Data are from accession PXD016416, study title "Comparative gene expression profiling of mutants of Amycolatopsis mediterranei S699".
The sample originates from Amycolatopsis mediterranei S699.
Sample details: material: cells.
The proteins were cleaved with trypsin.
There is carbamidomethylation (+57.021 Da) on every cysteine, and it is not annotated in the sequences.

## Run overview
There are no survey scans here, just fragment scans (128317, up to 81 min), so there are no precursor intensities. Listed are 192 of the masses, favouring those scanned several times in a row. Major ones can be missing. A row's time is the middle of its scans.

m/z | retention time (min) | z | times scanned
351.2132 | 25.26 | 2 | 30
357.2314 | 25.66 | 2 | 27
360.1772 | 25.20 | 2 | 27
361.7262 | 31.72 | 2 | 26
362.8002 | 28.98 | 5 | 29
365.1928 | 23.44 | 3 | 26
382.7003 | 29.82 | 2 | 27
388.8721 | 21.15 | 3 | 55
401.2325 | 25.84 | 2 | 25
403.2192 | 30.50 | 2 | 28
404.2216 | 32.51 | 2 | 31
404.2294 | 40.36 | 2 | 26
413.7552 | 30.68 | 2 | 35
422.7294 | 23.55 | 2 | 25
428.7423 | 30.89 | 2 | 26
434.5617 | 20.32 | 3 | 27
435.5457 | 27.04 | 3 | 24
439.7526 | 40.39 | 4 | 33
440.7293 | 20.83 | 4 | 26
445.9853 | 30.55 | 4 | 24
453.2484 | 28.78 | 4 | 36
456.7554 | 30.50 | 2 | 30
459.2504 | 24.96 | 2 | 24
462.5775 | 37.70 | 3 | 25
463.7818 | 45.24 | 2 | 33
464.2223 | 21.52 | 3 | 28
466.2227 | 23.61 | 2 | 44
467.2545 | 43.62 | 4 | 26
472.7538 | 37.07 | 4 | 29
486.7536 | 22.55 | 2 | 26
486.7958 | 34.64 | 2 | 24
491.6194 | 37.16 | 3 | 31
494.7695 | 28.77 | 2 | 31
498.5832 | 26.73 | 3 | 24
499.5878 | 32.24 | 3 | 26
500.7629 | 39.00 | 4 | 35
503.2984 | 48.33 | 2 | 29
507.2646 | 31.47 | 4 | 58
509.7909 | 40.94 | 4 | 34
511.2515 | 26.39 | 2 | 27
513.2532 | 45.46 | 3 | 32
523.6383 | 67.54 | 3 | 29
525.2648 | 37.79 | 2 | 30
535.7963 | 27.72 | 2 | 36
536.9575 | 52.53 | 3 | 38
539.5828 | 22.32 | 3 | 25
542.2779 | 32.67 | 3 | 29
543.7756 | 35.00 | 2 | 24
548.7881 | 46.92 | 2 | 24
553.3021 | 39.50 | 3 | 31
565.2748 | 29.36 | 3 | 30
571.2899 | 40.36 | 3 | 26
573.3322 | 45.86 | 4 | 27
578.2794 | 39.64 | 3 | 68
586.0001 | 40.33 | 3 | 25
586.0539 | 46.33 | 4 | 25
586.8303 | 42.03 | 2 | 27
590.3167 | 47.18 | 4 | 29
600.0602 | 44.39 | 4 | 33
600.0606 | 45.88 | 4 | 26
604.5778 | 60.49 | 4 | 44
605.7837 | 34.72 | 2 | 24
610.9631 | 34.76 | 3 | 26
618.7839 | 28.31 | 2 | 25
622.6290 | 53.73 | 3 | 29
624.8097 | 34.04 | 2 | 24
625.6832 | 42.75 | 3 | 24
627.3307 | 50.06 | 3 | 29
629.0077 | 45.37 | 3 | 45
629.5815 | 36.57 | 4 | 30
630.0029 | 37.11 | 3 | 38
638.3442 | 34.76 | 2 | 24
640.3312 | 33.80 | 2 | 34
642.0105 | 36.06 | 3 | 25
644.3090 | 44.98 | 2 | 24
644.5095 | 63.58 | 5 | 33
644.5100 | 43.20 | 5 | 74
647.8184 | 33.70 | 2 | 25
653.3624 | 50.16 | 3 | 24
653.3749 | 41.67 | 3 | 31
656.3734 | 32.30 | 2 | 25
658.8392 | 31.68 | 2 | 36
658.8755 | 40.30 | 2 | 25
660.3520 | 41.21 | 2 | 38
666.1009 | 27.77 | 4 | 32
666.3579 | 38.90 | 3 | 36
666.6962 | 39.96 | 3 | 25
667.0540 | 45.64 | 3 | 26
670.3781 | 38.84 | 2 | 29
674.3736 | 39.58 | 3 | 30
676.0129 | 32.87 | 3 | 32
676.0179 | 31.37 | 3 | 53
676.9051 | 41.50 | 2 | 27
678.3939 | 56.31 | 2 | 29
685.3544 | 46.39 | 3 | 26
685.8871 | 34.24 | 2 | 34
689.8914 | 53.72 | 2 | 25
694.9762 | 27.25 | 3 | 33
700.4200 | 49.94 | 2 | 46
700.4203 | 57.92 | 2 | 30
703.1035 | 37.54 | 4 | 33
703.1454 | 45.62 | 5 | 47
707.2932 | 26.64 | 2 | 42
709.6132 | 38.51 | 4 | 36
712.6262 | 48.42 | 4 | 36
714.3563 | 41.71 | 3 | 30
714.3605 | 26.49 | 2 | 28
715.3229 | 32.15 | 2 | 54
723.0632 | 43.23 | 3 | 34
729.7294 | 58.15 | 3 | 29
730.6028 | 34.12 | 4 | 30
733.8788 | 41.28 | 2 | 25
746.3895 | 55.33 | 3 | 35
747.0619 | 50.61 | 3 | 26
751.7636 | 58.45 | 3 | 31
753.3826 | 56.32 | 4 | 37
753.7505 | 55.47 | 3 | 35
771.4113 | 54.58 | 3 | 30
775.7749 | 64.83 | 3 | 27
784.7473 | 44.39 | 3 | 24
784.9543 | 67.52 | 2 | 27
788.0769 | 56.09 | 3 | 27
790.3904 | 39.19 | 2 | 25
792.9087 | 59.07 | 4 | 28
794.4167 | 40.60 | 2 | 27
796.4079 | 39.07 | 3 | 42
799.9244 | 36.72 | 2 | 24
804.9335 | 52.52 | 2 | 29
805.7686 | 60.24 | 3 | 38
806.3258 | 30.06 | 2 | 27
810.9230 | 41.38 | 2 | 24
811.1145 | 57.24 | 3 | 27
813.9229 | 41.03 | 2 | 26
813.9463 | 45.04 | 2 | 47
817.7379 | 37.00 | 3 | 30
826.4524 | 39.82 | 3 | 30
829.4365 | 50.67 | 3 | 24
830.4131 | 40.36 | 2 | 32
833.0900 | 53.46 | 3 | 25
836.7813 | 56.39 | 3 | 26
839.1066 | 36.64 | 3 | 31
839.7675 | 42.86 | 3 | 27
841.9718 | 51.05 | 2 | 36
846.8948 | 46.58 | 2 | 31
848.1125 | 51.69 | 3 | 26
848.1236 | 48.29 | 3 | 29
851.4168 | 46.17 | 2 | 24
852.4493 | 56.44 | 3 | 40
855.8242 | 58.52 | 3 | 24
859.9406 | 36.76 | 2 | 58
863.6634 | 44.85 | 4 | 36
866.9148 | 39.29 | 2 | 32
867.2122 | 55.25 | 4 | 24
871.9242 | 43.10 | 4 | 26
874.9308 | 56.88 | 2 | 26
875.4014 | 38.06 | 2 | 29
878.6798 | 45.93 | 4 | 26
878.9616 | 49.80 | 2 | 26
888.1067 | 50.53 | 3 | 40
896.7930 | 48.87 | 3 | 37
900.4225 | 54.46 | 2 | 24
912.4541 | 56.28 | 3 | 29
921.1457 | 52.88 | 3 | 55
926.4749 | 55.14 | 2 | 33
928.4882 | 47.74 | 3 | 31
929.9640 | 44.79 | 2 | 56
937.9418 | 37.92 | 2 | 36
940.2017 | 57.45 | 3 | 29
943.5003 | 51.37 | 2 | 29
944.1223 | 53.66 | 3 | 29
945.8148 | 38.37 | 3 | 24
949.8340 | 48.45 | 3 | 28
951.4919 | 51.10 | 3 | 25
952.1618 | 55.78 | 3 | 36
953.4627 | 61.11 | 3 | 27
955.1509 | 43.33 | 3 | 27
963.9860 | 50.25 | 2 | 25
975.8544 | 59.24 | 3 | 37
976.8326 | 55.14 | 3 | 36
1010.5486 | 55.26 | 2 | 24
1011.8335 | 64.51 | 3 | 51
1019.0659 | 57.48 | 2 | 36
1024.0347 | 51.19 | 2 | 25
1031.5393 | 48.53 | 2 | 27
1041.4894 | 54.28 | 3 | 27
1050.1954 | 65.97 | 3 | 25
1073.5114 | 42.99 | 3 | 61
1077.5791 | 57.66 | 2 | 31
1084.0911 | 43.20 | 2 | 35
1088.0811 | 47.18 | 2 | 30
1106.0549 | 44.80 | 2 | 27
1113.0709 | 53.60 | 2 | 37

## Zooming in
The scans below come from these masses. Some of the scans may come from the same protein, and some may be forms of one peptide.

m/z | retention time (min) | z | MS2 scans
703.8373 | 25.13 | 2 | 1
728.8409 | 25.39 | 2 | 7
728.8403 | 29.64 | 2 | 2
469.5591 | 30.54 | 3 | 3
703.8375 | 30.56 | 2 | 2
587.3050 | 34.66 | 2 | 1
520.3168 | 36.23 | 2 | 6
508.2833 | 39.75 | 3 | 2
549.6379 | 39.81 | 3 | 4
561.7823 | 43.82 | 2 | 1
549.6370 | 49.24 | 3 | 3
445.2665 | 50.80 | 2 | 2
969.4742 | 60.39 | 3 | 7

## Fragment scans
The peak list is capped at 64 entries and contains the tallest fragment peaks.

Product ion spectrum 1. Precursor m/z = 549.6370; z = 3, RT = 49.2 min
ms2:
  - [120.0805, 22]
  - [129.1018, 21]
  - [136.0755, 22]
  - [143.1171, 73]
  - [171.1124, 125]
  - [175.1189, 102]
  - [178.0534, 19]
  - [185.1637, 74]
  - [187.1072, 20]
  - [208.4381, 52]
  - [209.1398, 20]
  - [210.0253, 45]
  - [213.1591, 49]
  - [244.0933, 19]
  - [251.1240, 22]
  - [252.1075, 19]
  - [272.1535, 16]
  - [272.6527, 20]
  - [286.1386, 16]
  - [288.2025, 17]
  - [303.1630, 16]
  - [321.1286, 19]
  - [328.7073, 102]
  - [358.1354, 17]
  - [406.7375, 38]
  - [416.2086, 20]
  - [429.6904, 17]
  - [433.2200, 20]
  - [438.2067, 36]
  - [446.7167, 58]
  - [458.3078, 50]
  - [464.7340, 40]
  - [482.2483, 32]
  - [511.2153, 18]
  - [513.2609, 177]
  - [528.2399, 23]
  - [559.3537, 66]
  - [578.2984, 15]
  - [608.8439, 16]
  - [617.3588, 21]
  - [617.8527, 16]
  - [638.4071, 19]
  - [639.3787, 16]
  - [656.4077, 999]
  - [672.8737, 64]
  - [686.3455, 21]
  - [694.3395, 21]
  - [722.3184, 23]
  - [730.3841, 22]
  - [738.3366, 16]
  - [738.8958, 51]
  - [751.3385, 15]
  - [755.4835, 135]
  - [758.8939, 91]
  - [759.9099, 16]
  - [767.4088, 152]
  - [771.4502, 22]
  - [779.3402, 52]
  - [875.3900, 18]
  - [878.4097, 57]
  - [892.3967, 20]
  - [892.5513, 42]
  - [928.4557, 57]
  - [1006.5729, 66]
What each peak is:
175.1189	y1
288.2025	y2
458.3078	y4
559.3537	y5
656.4077	y6
328.7073	y6²⁺
1006.5729	y9
617.3588	y11²⁺
738.8958	y13²⁺
767.4088	y14²⁺
171.1124	b2
286.1386	b3
528.2399	b5
446.7167	b8²⁺
639.3787	y6-NH3
608.8439	y11-NH3²⁺
672.8737	y12-NH3²⁺
730.3841	y13-NH3²⁺
758.8939	y14-NH3²⁺
511.2153	b5-NH3
738.3366	b7-NH3
438.2067	b8-NH3²⁺
143.1171	a2
244.0933	int(DQ)
252.1075	int(NH)
358.1354	int(DQN)
Top hit: LGDQNLNHVPTGILR - 0.99
Protein: 2-oxoglutarate ferredoxin oxidoreductase subunit beta (RAM_02770, A0A9R0NR44)

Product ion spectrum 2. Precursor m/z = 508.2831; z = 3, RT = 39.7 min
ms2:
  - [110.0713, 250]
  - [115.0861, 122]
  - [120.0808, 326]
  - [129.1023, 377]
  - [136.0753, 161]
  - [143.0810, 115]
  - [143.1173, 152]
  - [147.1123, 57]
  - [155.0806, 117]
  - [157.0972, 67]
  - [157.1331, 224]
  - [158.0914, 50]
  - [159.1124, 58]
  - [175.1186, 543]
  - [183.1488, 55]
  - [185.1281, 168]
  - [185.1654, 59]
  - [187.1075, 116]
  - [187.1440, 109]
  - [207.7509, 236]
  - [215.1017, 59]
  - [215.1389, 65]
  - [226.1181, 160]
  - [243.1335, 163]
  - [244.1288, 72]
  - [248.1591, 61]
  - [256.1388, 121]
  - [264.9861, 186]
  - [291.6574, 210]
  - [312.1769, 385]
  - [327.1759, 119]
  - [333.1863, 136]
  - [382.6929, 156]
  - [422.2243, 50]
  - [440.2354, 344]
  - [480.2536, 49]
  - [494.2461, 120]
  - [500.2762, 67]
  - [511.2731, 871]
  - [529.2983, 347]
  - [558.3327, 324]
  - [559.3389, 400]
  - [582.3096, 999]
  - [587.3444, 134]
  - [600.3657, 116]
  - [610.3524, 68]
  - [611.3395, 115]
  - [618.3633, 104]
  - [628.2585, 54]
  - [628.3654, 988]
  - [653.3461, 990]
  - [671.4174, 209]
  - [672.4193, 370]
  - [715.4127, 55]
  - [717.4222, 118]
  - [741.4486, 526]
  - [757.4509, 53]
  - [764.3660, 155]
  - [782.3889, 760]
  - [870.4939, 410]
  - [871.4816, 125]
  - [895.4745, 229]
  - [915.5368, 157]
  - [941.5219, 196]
What each peak is:
175.1186	y1
312.1769	y2
440.2354	y3
511.2731	y4
256.1388	y4²⁺
582.3096	y5
291.6574	y5²⁺
653.3461	y6
327.1759	y6²⁺
782.3889	y7
895.4745	y8
529.2983	b5
628.3654	b6
741.4486	b7
870.4939	b8
941.5219	b9
158.0914	y1-NH3
422.2243	y3-H2O
494.2461	y4-NH3
382.6929	y7-H2O²⁺
610.3524	b6-H2O
611.3395	b6-NH3
600.3657	a6
115.0861	int(AA-CO)
143.0810	int(AA)
187.1440	int(LT-CO)
215.1389	int(LT)
243.1335	int(LE)
110.0713	imm(H)
Top hit: KGLTEVLEAAAQHR - 0.99
Protein: 2-oxoglutarate ferredoxin oxidoreductase subunit beta (RAM_02770, A0A9R0NR44)

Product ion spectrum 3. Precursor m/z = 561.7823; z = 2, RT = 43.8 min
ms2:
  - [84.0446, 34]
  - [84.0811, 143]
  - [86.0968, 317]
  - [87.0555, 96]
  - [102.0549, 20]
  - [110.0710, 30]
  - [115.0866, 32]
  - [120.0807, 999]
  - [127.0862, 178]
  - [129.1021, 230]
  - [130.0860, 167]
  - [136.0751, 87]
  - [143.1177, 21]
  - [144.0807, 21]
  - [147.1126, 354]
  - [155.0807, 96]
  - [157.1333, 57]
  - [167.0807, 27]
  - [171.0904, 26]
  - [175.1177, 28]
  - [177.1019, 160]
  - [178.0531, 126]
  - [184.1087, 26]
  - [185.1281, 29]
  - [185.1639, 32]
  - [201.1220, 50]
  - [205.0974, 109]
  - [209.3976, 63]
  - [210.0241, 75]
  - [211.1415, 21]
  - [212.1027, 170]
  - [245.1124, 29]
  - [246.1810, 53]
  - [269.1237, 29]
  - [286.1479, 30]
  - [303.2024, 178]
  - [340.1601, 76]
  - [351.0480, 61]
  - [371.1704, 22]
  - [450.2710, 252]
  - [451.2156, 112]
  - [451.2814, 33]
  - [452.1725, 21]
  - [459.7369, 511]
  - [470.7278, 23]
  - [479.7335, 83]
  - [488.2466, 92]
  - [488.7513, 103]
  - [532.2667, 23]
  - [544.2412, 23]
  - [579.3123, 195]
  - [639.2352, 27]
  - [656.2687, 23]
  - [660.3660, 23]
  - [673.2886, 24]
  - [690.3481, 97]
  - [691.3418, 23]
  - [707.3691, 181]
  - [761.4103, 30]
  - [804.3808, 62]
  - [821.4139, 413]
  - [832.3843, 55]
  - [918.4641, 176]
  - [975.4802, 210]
What each peak is:
147.1126	y1
246.1810	y2
303.2024	y3
450.2710	y4
579.3123	y5
707.3691	y6
821.4139	y7
918.4641	y8
459.7369	y8²⁺
975.4802	y9
488.2466	y9²⁺
205.0974	b2
673.2886	b6
129.1021	y1-H2O
130.0860	y1-NH3
690.3481	y6-NH3
804.3808	y7-NH3
479.7335	y9-NH3²⁺
656.2687	b6-NH3
177.1019	a2
127.0862	int(GP-CO)
155.0807	int(GP)
184.1087	int(PN-CO)
212.1027	int(PN)
269.1237	int(GPN)
340.1601	int(PNQ)
84.0446	imm(E-H2O)
84.0811	imm(K-NH3)
87.0555	imm(N)
102.0549	imm(E)
120.0807	imm(F)
488.7513	y9²⁺ 13C
Top hit: FGPNQEFGVK - 0.99
Protein: 2-oxoglutarate ferredoxin oxidoreductase subunit beta (RAM_02770, A0A9R0NR44)

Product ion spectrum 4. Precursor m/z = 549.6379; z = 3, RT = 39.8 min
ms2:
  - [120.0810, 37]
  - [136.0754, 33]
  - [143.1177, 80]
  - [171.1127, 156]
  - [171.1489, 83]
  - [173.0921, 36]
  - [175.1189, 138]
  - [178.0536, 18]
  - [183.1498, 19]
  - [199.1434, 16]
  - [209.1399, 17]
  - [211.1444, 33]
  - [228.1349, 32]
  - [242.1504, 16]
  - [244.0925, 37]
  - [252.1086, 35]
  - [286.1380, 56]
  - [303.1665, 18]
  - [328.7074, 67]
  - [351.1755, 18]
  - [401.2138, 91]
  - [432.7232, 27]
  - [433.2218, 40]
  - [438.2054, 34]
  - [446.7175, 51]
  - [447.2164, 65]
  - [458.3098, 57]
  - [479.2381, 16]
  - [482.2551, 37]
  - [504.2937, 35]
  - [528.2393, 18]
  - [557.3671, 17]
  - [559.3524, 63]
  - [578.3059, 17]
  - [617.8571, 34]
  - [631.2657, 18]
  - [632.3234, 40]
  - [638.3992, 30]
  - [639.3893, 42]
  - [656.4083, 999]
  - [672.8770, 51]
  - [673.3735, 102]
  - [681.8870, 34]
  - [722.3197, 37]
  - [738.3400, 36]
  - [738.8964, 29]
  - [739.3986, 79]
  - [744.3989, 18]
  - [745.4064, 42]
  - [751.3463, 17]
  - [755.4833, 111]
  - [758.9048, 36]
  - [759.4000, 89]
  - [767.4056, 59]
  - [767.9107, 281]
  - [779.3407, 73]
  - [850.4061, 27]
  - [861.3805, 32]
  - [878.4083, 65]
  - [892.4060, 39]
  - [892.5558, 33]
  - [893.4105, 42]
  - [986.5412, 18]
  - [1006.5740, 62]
The same precursor as scan 1, but 9 min earlier. The peaks in common include that scan's y1, y4, y5, y6, y6²⁺, y9, y13²⁺ and y14²⁺.
What each peak is:
175.1189	y1
458.3098	y4
559.3524	y5
656.4083	y6
328.7074	y6²⁺
755.4833	y7
1006.5740	y9
738.8964	y13²⁺
767.4056	y14²⁺
171.1127	b2
286.1380	b3
528.2393	b5
446.7175	b8²⁺
638.3992	y6-H2O
639.3893	y6-NH3
672.8770	y12-NH3²⁺
758.9048	y14-NH3²⁺
738.3400	b7-NH3
438.2054	b8-NH3²⁺
143.1177	a2
228.1349	int(NL)
244.0925	int(DQ)
252.1086	int(NH)
351.1755	int(NHV)
479.2381	int(NLNH)
Top hit: LGDQNLNHVPTGILR - 0.99
Protein: 2-oxoglutarate ferredoxin oxidoreductase subunit beta (RAM_02770, A0A9R0NR44)

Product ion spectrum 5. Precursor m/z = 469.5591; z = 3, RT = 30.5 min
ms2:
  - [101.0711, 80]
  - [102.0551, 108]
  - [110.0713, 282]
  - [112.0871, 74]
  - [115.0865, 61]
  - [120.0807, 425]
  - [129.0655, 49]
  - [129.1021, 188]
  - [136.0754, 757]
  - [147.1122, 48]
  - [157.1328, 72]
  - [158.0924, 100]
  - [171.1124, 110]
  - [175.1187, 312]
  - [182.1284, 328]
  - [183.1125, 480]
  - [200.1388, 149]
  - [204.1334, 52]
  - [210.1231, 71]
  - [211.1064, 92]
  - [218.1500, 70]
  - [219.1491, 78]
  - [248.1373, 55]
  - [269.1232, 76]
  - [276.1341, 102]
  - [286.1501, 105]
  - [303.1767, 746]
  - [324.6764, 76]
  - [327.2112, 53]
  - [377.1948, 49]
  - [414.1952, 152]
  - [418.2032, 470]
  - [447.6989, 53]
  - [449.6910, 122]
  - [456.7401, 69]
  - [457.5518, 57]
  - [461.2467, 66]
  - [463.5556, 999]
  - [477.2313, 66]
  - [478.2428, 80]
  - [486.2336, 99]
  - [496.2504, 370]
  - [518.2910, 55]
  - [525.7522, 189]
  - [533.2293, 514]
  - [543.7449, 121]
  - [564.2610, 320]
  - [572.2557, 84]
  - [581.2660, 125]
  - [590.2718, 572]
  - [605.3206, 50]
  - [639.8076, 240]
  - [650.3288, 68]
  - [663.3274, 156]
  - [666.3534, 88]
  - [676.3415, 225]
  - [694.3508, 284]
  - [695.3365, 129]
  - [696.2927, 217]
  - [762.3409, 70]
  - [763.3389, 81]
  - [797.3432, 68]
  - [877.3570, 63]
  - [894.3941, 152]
What each peak is:
175.1187	y1
303.1767	y3
418.2032	y4
533.2293	y5
696.2927	y6
797.3432	y7
894.3941	y8
447.6989	y8²⁺
525.7522	y9²⁺
590.2718	y10²⁺
639.8076	y11²⁺
581.2660	b10²⁺
158.0924	y1-NH3
286.1501	y3-NH3
877.3570	y8-NH3
210.1231	b2-H2O
211.1064	b2-NH3
496.2504	b4-NH3
248.1373	b4-H2O²⁺
694.3508	b6-NH3
486.2336	b8-H2O²⁺
543.7449	b9-H2O²⁺
572.2557	b10-H2O²⁺
101.0711	a1
200.1388	a2
463.5556	precursor-H2O³⁺
129.0655	int(GA)
102.0551	imm(E)
112.0871	imm(R-NH3)
136.0754	imm(Y)
Top hit: QVERPTYDDGAR - 0.99
Protein: 2-oxoglutarate ferredoxin oxidoreductase subunit beta (RAM_02770, A0A9R0NR44)

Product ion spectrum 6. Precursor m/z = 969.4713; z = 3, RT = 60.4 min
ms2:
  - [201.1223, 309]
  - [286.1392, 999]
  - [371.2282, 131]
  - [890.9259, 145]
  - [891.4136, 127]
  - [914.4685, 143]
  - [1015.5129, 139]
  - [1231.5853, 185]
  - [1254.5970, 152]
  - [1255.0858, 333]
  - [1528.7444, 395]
What each peak is:
914.4685	y8
1015.5129	y9
1231.5853	y11
1528.7444	y14
890.9259	y16²⁺
1254.5970	y23²⁺
286.1392	b3
201.1223	int(SI)
Top hit: VADIGEDDIVVHDPSITDTSYAFALSR - 0.90
Protein: 2-oxoglutarate ferredoxin oxidoreductase subunit beta (RAM_02770, A0A9R0NR44)

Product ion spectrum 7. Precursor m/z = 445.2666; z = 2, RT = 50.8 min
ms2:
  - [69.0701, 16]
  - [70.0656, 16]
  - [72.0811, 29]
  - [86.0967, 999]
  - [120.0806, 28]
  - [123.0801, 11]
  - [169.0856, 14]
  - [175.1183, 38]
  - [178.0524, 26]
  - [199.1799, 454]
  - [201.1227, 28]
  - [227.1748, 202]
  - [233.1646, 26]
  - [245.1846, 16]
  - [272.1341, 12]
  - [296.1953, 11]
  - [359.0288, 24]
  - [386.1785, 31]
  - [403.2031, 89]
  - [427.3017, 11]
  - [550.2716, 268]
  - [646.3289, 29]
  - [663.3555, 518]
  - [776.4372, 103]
What each peak is:
175.1183	y1
403.2031	y3
550.2716	y4
663.3555	y5
776.4372	y6
227.1748	b2
272.1341	y2-NH3
386.1785	y3-NH3
646.3289	y5-NH3
199.1799	a2
86.0967	imm(L/I)
120.0806	imm(F)
Top hit: ILLFNNR - 0.99
Protein: 2-oxoglutarate ferredoxin oxidoreductase subunit beta (RAM_02770, A0A9R0NR44)

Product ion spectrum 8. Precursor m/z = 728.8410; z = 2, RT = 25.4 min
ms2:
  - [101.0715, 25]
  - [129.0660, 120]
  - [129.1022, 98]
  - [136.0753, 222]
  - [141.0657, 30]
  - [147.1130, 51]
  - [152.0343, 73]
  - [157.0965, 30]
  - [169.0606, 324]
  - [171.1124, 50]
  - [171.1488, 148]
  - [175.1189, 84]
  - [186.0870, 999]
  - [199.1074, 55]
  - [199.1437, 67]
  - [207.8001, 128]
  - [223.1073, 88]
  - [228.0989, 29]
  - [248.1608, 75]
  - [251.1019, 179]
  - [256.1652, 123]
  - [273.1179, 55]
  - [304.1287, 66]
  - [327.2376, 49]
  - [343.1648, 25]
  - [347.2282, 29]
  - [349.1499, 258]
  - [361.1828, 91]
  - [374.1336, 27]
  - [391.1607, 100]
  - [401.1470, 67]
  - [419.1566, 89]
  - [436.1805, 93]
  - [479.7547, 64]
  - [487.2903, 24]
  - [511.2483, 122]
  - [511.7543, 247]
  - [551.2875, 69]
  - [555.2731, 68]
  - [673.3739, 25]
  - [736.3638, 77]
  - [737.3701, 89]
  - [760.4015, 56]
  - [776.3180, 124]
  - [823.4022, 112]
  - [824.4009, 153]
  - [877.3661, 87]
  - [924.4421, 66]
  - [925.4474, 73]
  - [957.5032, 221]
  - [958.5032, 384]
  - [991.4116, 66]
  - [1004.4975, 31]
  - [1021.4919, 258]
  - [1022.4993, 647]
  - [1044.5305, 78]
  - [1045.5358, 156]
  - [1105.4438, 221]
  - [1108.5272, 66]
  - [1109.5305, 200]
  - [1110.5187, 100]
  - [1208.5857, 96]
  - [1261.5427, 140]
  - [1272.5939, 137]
What each peak is:
147.1130	y1
248.1608	y2
347.2282	y3
551.2875	y5
736.3638	y7
823.4022	y8
924.4421	y9
1021.4919	y10
511.2483	y10²⁺
1108.5272	y11
186.0870	b2
349.1499	b3
436.1805	b4
129.1022	y1-H2O
487.2903	y5-CH4SO
957.5032	y10-CH4SO
1044.5305	y11-CH4SO
169.0606	b2-NH3
419.1566	b4-NH3
273.1179	int(SGQ)
101.0715	imm(Q)
136.0753	imm(Y)
925.4474	y9 13C
Top hit: GQYSPTSGQGM(+15.99)VTK - 0.99
Protein: 2-oxoglutarate ferredoxin oxidoreductase subunit beta (RAM_02770, A0A9R0NR44)

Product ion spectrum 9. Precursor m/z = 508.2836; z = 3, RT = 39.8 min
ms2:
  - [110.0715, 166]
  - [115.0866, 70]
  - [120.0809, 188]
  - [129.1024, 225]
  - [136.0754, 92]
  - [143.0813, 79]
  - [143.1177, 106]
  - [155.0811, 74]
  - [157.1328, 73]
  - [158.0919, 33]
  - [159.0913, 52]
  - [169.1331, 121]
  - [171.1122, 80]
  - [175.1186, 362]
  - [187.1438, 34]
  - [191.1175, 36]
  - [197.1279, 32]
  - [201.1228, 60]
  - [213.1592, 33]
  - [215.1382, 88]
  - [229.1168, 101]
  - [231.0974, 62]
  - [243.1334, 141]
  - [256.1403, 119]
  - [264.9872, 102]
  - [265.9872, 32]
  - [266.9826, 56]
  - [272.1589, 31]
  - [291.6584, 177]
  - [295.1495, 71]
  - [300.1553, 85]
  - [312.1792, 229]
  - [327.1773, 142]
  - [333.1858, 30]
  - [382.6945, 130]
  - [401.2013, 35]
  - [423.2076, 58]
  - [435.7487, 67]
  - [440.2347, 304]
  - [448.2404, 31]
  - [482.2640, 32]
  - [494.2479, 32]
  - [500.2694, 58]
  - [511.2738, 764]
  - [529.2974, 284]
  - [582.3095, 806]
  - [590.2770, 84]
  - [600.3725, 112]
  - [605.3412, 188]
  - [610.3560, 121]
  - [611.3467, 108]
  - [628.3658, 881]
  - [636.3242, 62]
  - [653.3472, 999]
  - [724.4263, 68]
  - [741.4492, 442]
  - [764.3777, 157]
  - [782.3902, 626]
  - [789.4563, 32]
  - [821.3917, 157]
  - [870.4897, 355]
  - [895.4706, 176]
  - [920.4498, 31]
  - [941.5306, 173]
The same precursor as scan 2 and at about the same time. Recurring here: scan 2's y4, y4²⁺, y5, y5²⁺, y6, y6²⁺, y7 and y8.
What each peak is:
175.1186	y1
312.1792	y2
440.2347	y3
511.2738	y4
256.1403	y4²⁺
582.3095	y5
291.6584	y5²⁺
653.3472	y6
327.1773	y6²⁺
782.3902	y7
895.4706	y8
448.2404	y8²⁺
529.2974	b5
628.3658	b6
741.4492	b7
870.4897	b8
435.7487	b8²⁺
941.5306	b9
158.0919	y1-NH3
295.1495	y2-NH3
423.2076	y3-NH3
494.2479	y4-NH3
636.3242	y6-NH3
764.3777	y7-H2O
382.6945	y7-H2O²⁺
610.3560	b6-H2O
724.4263	b7-NH3
600.3725	a6
115.0866	int(AA-CO)
143.0813	int(AA)
143.1177	int(GL-CO)
171.1122	int(GL)
187.1438	int(LT-CO)
197.1279	int(LT-H2O)
201.1228	int(EV-CO)
213.1592	int(VL)
215.1382	int(LT)
229.1168	int(EV)
231.0974	int(TE)
243.1334	int(LE)
272.1589	int(GLT)
401.2013	int(GLTE)
110.0715	imm(H)
Top hit: KGLTEVLEAAAQHR - 0.99
Protein: 2-oxoglutarate ferredoxin oxidoreductase subunit beta (RAM_02770, A0A9R0NR44)

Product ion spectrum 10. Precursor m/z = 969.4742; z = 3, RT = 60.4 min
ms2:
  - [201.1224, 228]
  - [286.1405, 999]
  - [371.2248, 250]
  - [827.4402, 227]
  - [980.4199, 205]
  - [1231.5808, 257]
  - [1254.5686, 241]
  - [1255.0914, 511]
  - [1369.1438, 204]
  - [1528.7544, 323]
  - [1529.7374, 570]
The same precursor as scan 6 and at about the same time. Shared peaks include scan 6's b3, y11 and y14.
What each peak is:
827.4402	y7
1231.5808	y11
1528.7544	y14
286.1405	b3
201.1224	int(SI)
Top hit: VADIGEDDIVVHDPSITDTSYAFALSR - 0.60
Protein: 2-oxoglutarate ferredoxin oxidoreductase subunit beta (RAM_02770, A0A9R0NR44), if the peptide is right

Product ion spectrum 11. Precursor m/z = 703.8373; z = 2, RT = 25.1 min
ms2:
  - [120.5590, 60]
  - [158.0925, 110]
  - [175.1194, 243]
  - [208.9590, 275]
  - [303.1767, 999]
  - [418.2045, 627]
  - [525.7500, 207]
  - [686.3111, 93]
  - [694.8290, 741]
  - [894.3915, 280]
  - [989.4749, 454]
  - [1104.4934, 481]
Same neutral mass as scan 5, in a different charge state, but 5 min earlier. Shared peaks include scan 5's y1, y3, y4, y8 and y9²⁺.
What each peak is:
175.1194	y1
303.1767	y3
418.2045	y4
894.3915	y8
525.7500	y9²⁺
989.4749	b8
1104.4934	b9
158.0925	y1-NH3
694.8290	precursor-H2O²⁺
Top hit: QVERPTYDDGAR - 0.90
Protein: 2-oxoglutarate ferredoxin oxidoreductase subunit beta (RAM_02770, A0A9R0NR44)

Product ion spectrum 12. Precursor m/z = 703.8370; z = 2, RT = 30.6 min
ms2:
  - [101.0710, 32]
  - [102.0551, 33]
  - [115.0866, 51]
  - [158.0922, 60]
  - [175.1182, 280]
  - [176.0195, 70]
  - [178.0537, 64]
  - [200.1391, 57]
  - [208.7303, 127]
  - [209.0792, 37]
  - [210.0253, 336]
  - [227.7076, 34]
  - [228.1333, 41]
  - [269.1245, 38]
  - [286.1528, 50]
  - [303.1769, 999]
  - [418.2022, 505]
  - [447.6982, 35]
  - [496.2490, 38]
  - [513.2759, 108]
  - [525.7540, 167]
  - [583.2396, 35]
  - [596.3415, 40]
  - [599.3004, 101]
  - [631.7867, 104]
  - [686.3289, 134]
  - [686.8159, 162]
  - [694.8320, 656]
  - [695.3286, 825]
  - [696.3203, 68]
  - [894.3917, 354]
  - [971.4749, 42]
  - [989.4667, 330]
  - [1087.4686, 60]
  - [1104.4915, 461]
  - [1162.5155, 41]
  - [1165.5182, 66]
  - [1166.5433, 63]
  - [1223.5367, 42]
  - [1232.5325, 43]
The same precursor as scan 11, but 5 min later. Shared peaks include that scan's b8, b9, y1, y3, y4, y8 and y9²⁺.
What each peak is:
175.1182	y1
303.1769	y3
418.2022	y4
894.3917	y8
447.6982	y8²⁺
525.7540	y9²⁺
228.1333	b2
513.2759	b4
989.4667	b8
1104.4915	b9
158.0922	y1-NH3
286.1528	y3-NH3
1162.5155	y10-NH3
496.2490	b4-NH3
1087.4686	b9-NH3
101.0710	a1
200.1391	a2
694.8320	precursor-H2O²⁺
102.0551	imm(E)
695.3286	precursor-H2O²⁺ 13C
Top hit: QVERPTYDDGAR - 0.99
Protein: 2-oxoglutarate ferredoxin oxidoreductase subunit beta (RAM_02770, A0A9R0NR44)

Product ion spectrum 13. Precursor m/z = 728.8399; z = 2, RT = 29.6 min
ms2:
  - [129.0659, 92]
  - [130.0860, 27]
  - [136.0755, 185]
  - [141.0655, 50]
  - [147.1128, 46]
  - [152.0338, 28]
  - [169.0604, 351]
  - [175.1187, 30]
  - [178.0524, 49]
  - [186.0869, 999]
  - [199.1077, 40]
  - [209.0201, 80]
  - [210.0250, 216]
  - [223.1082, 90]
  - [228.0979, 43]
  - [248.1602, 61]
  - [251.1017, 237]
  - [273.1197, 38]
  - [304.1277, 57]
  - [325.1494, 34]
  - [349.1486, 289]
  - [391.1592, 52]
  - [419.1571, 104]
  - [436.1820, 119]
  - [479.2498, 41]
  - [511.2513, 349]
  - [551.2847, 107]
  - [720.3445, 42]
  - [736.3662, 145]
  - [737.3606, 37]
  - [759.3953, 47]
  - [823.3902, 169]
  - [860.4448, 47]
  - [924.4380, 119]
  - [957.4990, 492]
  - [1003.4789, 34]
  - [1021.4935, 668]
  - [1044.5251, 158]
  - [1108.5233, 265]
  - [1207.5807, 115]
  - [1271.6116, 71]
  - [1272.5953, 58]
The same precursor as scan 8, but 4 min later. Recurring here: scan 8's y2, y5, y7, y8, y9, y10, y10²⁺ and y11.
What each peak is:
147.1128	y1
248.1602	y2
551.2847	y5
736.3662	y7
823.3902	y8
924.4380	y9
1021.4935	y10
511.2513	y10²⁺
1108.5233	y11
186.0869	b2
349.1486	b3
436.1820	b4
130.0860	y1-NH3
759.3953	y8-CH4SO
860.4448	y9-CH4SO
957.4990	y10-CH4SO
1003.4789	y10-H2O
479.2498	y10-CH4SO²⁺
1044.5251	y11-CH4SO
169.0604	b2-NH3
419.1571	b4-NH3
199.1077	int(PT)
223.1082	int(YS-CO)
251.1017	int(YS)
273.1197	int(SGQ)
136.0755	imm(Y)
Top hit: GQYSPTSGQGM(+15.99)VTK - 0.99
Protein: 2-oxoglutarate ferredoxin oxidoreductase subunit beta (RAM_02770, A0A9R0NR44)

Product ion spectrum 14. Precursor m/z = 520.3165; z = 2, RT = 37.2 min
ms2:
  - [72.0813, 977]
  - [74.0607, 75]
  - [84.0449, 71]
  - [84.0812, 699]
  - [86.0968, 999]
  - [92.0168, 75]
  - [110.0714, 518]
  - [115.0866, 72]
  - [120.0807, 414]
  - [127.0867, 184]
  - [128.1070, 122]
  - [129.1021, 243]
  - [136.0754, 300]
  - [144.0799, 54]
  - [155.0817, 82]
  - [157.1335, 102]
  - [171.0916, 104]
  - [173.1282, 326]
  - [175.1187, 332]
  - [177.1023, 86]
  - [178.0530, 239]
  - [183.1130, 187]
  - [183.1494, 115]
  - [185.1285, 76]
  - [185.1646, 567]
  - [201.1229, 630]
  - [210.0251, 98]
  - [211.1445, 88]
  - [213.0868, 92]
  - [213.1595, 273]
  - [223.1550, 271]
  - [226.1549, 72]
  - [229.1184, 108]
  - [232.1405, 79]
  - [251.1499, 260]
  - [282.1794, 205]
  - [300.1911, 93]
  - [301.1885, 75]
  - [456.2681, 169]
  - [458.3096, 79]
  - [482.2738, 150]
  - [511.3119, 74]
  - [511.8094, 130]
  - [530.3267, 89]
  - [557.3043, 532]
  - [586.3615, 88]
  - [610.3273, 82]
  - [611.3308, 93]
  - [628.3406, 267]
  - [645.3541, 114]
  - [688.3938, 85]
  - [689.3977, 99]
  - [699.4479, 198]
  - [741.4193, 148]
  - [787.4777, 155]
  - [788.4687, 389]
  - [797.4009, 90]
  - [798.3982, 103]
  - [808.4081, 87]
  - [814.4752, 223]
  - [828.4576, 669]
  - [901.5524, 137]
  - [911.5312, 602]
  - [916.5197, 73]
What each peak is:
175.1187	y1
458.3096	y4
586.3615	y5
699.4479	y6
814.4752	y7
911.5312	y8
456.2681	y8²⁺
226.1549	b2
511.3119	precursor-H2O²⁺
511.8094	precursor-NH3²⁺
84.0449	imm(Q-NH3)
84.0812	imm(K-NH3)
86.0968	imm(L/I)
Top hit: KPDLQGLLR - 0.99
Protein: 2-oxoglutarate ferredoxin oxidoreductase subunit beta (RAM_02770, A0A9R0NR44)
Apparently also in the isolation window: VLSLAPGEVR (2+, m/z 520.81): b2 213.1595, b3 300.1911, y5 557.3043, y6 628.3406, y7 741.4193, y8 828.4576

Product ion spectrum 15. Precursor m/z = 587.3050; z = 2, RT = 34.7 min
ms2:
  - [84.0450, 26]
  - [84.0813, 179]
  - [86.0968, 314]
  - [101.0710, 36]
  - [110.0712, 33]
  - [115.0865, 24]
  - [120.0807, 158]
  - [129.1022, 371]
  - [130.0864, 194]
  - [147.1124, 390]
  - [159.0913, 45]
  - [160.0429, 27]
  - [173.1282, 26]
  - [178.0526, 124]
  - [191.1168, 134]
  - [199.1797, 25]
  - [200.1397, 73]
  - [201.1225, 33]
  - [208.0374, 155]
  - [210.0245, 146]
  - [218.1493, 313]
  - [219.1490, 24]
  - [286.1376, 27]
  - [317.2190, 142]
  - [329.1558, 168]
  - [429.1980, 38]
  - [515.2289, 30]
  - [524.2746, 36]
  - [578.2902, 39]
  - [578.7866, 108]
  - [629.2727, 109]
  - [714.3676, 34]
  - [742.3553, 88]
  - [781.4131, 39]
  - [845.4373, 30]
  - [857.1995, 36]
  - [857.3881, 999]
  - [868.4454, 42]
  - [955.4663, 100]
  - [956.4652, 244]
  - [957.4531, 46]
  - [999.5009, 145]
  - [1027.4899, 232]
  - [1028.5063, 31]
What each peak is:
147.1124	y1
218.1493	y2
317.2190	y3
845.4373	y8
329.1558	b3
515.2289	b4
629.2727	b6
742.3553	b7
857.3881	b8
429.1980	b8²⁺
956.4652	b9
1027.4899	b10
129.1022	y1-H2O
130.0864	y1-NH3
200.1397	y2-H2O
201.1225	y2-NH3
999.5009	y10-H2O
714.3676	a7
578.2902	precursor-H2O²⁺
578.7866	precursor-NH3²⁺
286.1376	int(GLD)
84.0813	imm(K-NH3)
86.0968	imm(L/I)
159.0913	imm(W)
Top hit: RGDWGGLDVAK - 0.99
Protein: 2-oxoglutarate ferredoxin oxidoreductase subunit beta (RAM_02770, A0A9R0NR44)

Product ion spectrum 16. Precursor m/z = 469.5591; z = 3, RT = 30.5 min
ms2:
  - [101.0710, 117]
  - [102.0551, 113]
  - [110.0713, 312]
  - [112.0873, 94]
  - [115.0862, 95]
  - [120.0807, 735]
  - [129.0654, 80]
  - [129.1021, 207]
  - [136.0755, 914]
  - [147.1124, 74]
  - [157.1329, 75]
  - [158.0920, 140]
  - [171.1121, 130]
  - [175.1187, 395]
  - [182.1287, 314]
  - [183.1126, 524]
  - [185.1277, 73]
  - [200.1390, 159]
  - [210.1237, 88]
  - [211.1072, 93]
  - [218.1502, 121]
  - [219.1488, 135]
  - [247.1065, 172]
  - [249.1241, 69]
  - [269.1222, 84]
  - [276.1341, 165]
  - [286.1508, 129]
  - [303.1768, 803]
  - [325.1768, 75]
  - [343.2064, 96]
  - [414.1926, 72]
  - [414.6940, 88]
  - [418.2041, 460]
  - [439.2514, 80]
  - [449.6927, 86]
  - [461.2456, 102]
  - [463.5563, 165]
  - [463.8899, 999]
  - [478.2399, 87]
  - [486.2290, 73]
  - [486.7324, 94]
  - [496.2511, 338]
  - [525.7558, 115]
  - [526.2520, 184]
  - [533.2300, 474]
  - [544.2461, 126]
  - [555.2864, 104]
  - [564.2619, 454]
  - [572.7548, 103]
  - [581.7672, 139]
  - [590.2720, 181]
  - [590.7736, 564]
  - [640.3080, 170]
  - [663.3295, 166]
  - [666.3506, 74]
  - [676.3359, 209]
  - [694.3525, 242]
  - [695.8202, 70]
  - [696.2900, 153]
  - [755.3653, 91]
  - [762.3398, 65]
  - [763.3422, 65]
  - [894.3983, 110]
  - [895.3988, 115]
The same precursor as scan 5 and at about the same time. Recurring here: that scan's y1, y3, y4, y5, y6, y8, y9²⁺ and y10²⁺.
What each peak is:
175.1187	y1
303.1768	y3
418.2041	y4
533.2300	y5
696.2900	y6
894.3983	y8
525.7558	y9²⁺
590.2720	y10²⁺
158.0920	y1-NH3
286.1508	y3-NH3
210.1237	b2-H2O
211.1072	b2-NH3
496.2511	b4-NH3
694.3525	b6-NH3
486.2290	b8-H2O²⁺
101.0710	a1
200.1390	a2
463.5563	precursor-H2O³⁺
129.0654	int(GA)
102.0551	imm(E)
112.0873	imm(R-NH3)
136.0755	imm(Y)
895.3988	y8 13C
Top hit: QVERPTYDDGAR - 0.99
Protein: 2-oxoglutarate ferredoxin oxidoreductase subunit beta (RAM_02770, A0A9R0NR44)

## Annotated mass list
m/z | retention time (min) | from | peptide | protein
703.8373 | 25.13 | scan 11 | QVERPTYDDGAR | 2-oxoglutarate ferredoxin oxidoreductase subunit beta (A0A9R0NR44)
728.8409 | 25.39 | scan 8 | GQYSPTSGQGM(+15.99)VTK | 2-oxoglutarate ferredoxin oxidoreductase subunit beta (A0A9R0NR44)
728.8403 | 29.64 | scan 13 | GQYSPTSGQGM(+15.99)VTK | 2-oxoglutarate ferredoxin oxidoreductase subunit beta (A0A9R0NR44)
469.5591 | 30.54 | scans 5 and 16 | QVERPTYDDGAR | 2-oxoglutarate ferredoxin oxidoreductase subunit beta (A0A9R0NR44)
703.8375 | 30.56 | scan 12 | QVERPTYDDGAR | 2-oxoglutarate ferredoxin oxidoreductase subunit beta (A0A9R0NR44)
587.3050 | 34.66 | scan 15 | RGDWGGLDVAK | 2-oxoglutarate ferredoxin oxidoreductase subunit beta (A0A9R0NR44)
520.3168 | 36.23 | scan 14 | KPDLQGLLR | 2-oxoglutarate ferredoxin oxidoreductase subunit beta (A0A9R0NR44)
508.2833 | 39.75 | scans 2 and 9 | KGLTEVLEAAAQHR | 2-oxoglutarate ferredoxin oxidoreductase subunit beta (A0A9R0NR44)
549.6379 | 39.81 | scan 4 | LGDQNLNHVPTGILR | 2-oxoglutarate ferredoxin oxidoreductase subunit beta (A0A9R0NR44)
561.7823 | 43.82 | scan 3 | FGPNQEFGVK | 2-oxoglutarate ferredoxin oxidoreductase subunit beta (A0A9R0NR44)
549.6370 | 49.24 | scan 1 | LGDQNLNHVPTGILR | 2-oxoglutarate ferredoxin oxidoreductase subunit beta (A0A9R0NR44)
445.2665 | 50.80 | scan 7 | ILLFNNR | 2-oxoglutarate ferredoxin oxidoreductase subunit beta (A0A9R0NR44)
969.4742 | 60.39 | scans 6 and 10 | VADIGEDDIVVHDPSITDTSYAFALSR | 2-oxoglutarate ferredoxin oxidoreductase subunit beta (A0A9R0NR44)

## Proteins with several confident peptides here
- Scans 1, 2, 3, 4, 5, 6, 7, 8, 9, 11, 12, 13, 14, 15 and 16: 9 peptides of 2-oxoglutarate ferredoxin oxidoreductase subunit beta (RAM_02770, A0A9R0NR44). These scans cover residues 137-143, 150-163, 197-210, 253-327 and 338-346 of its 354 residues. Scan 10 may belong here too.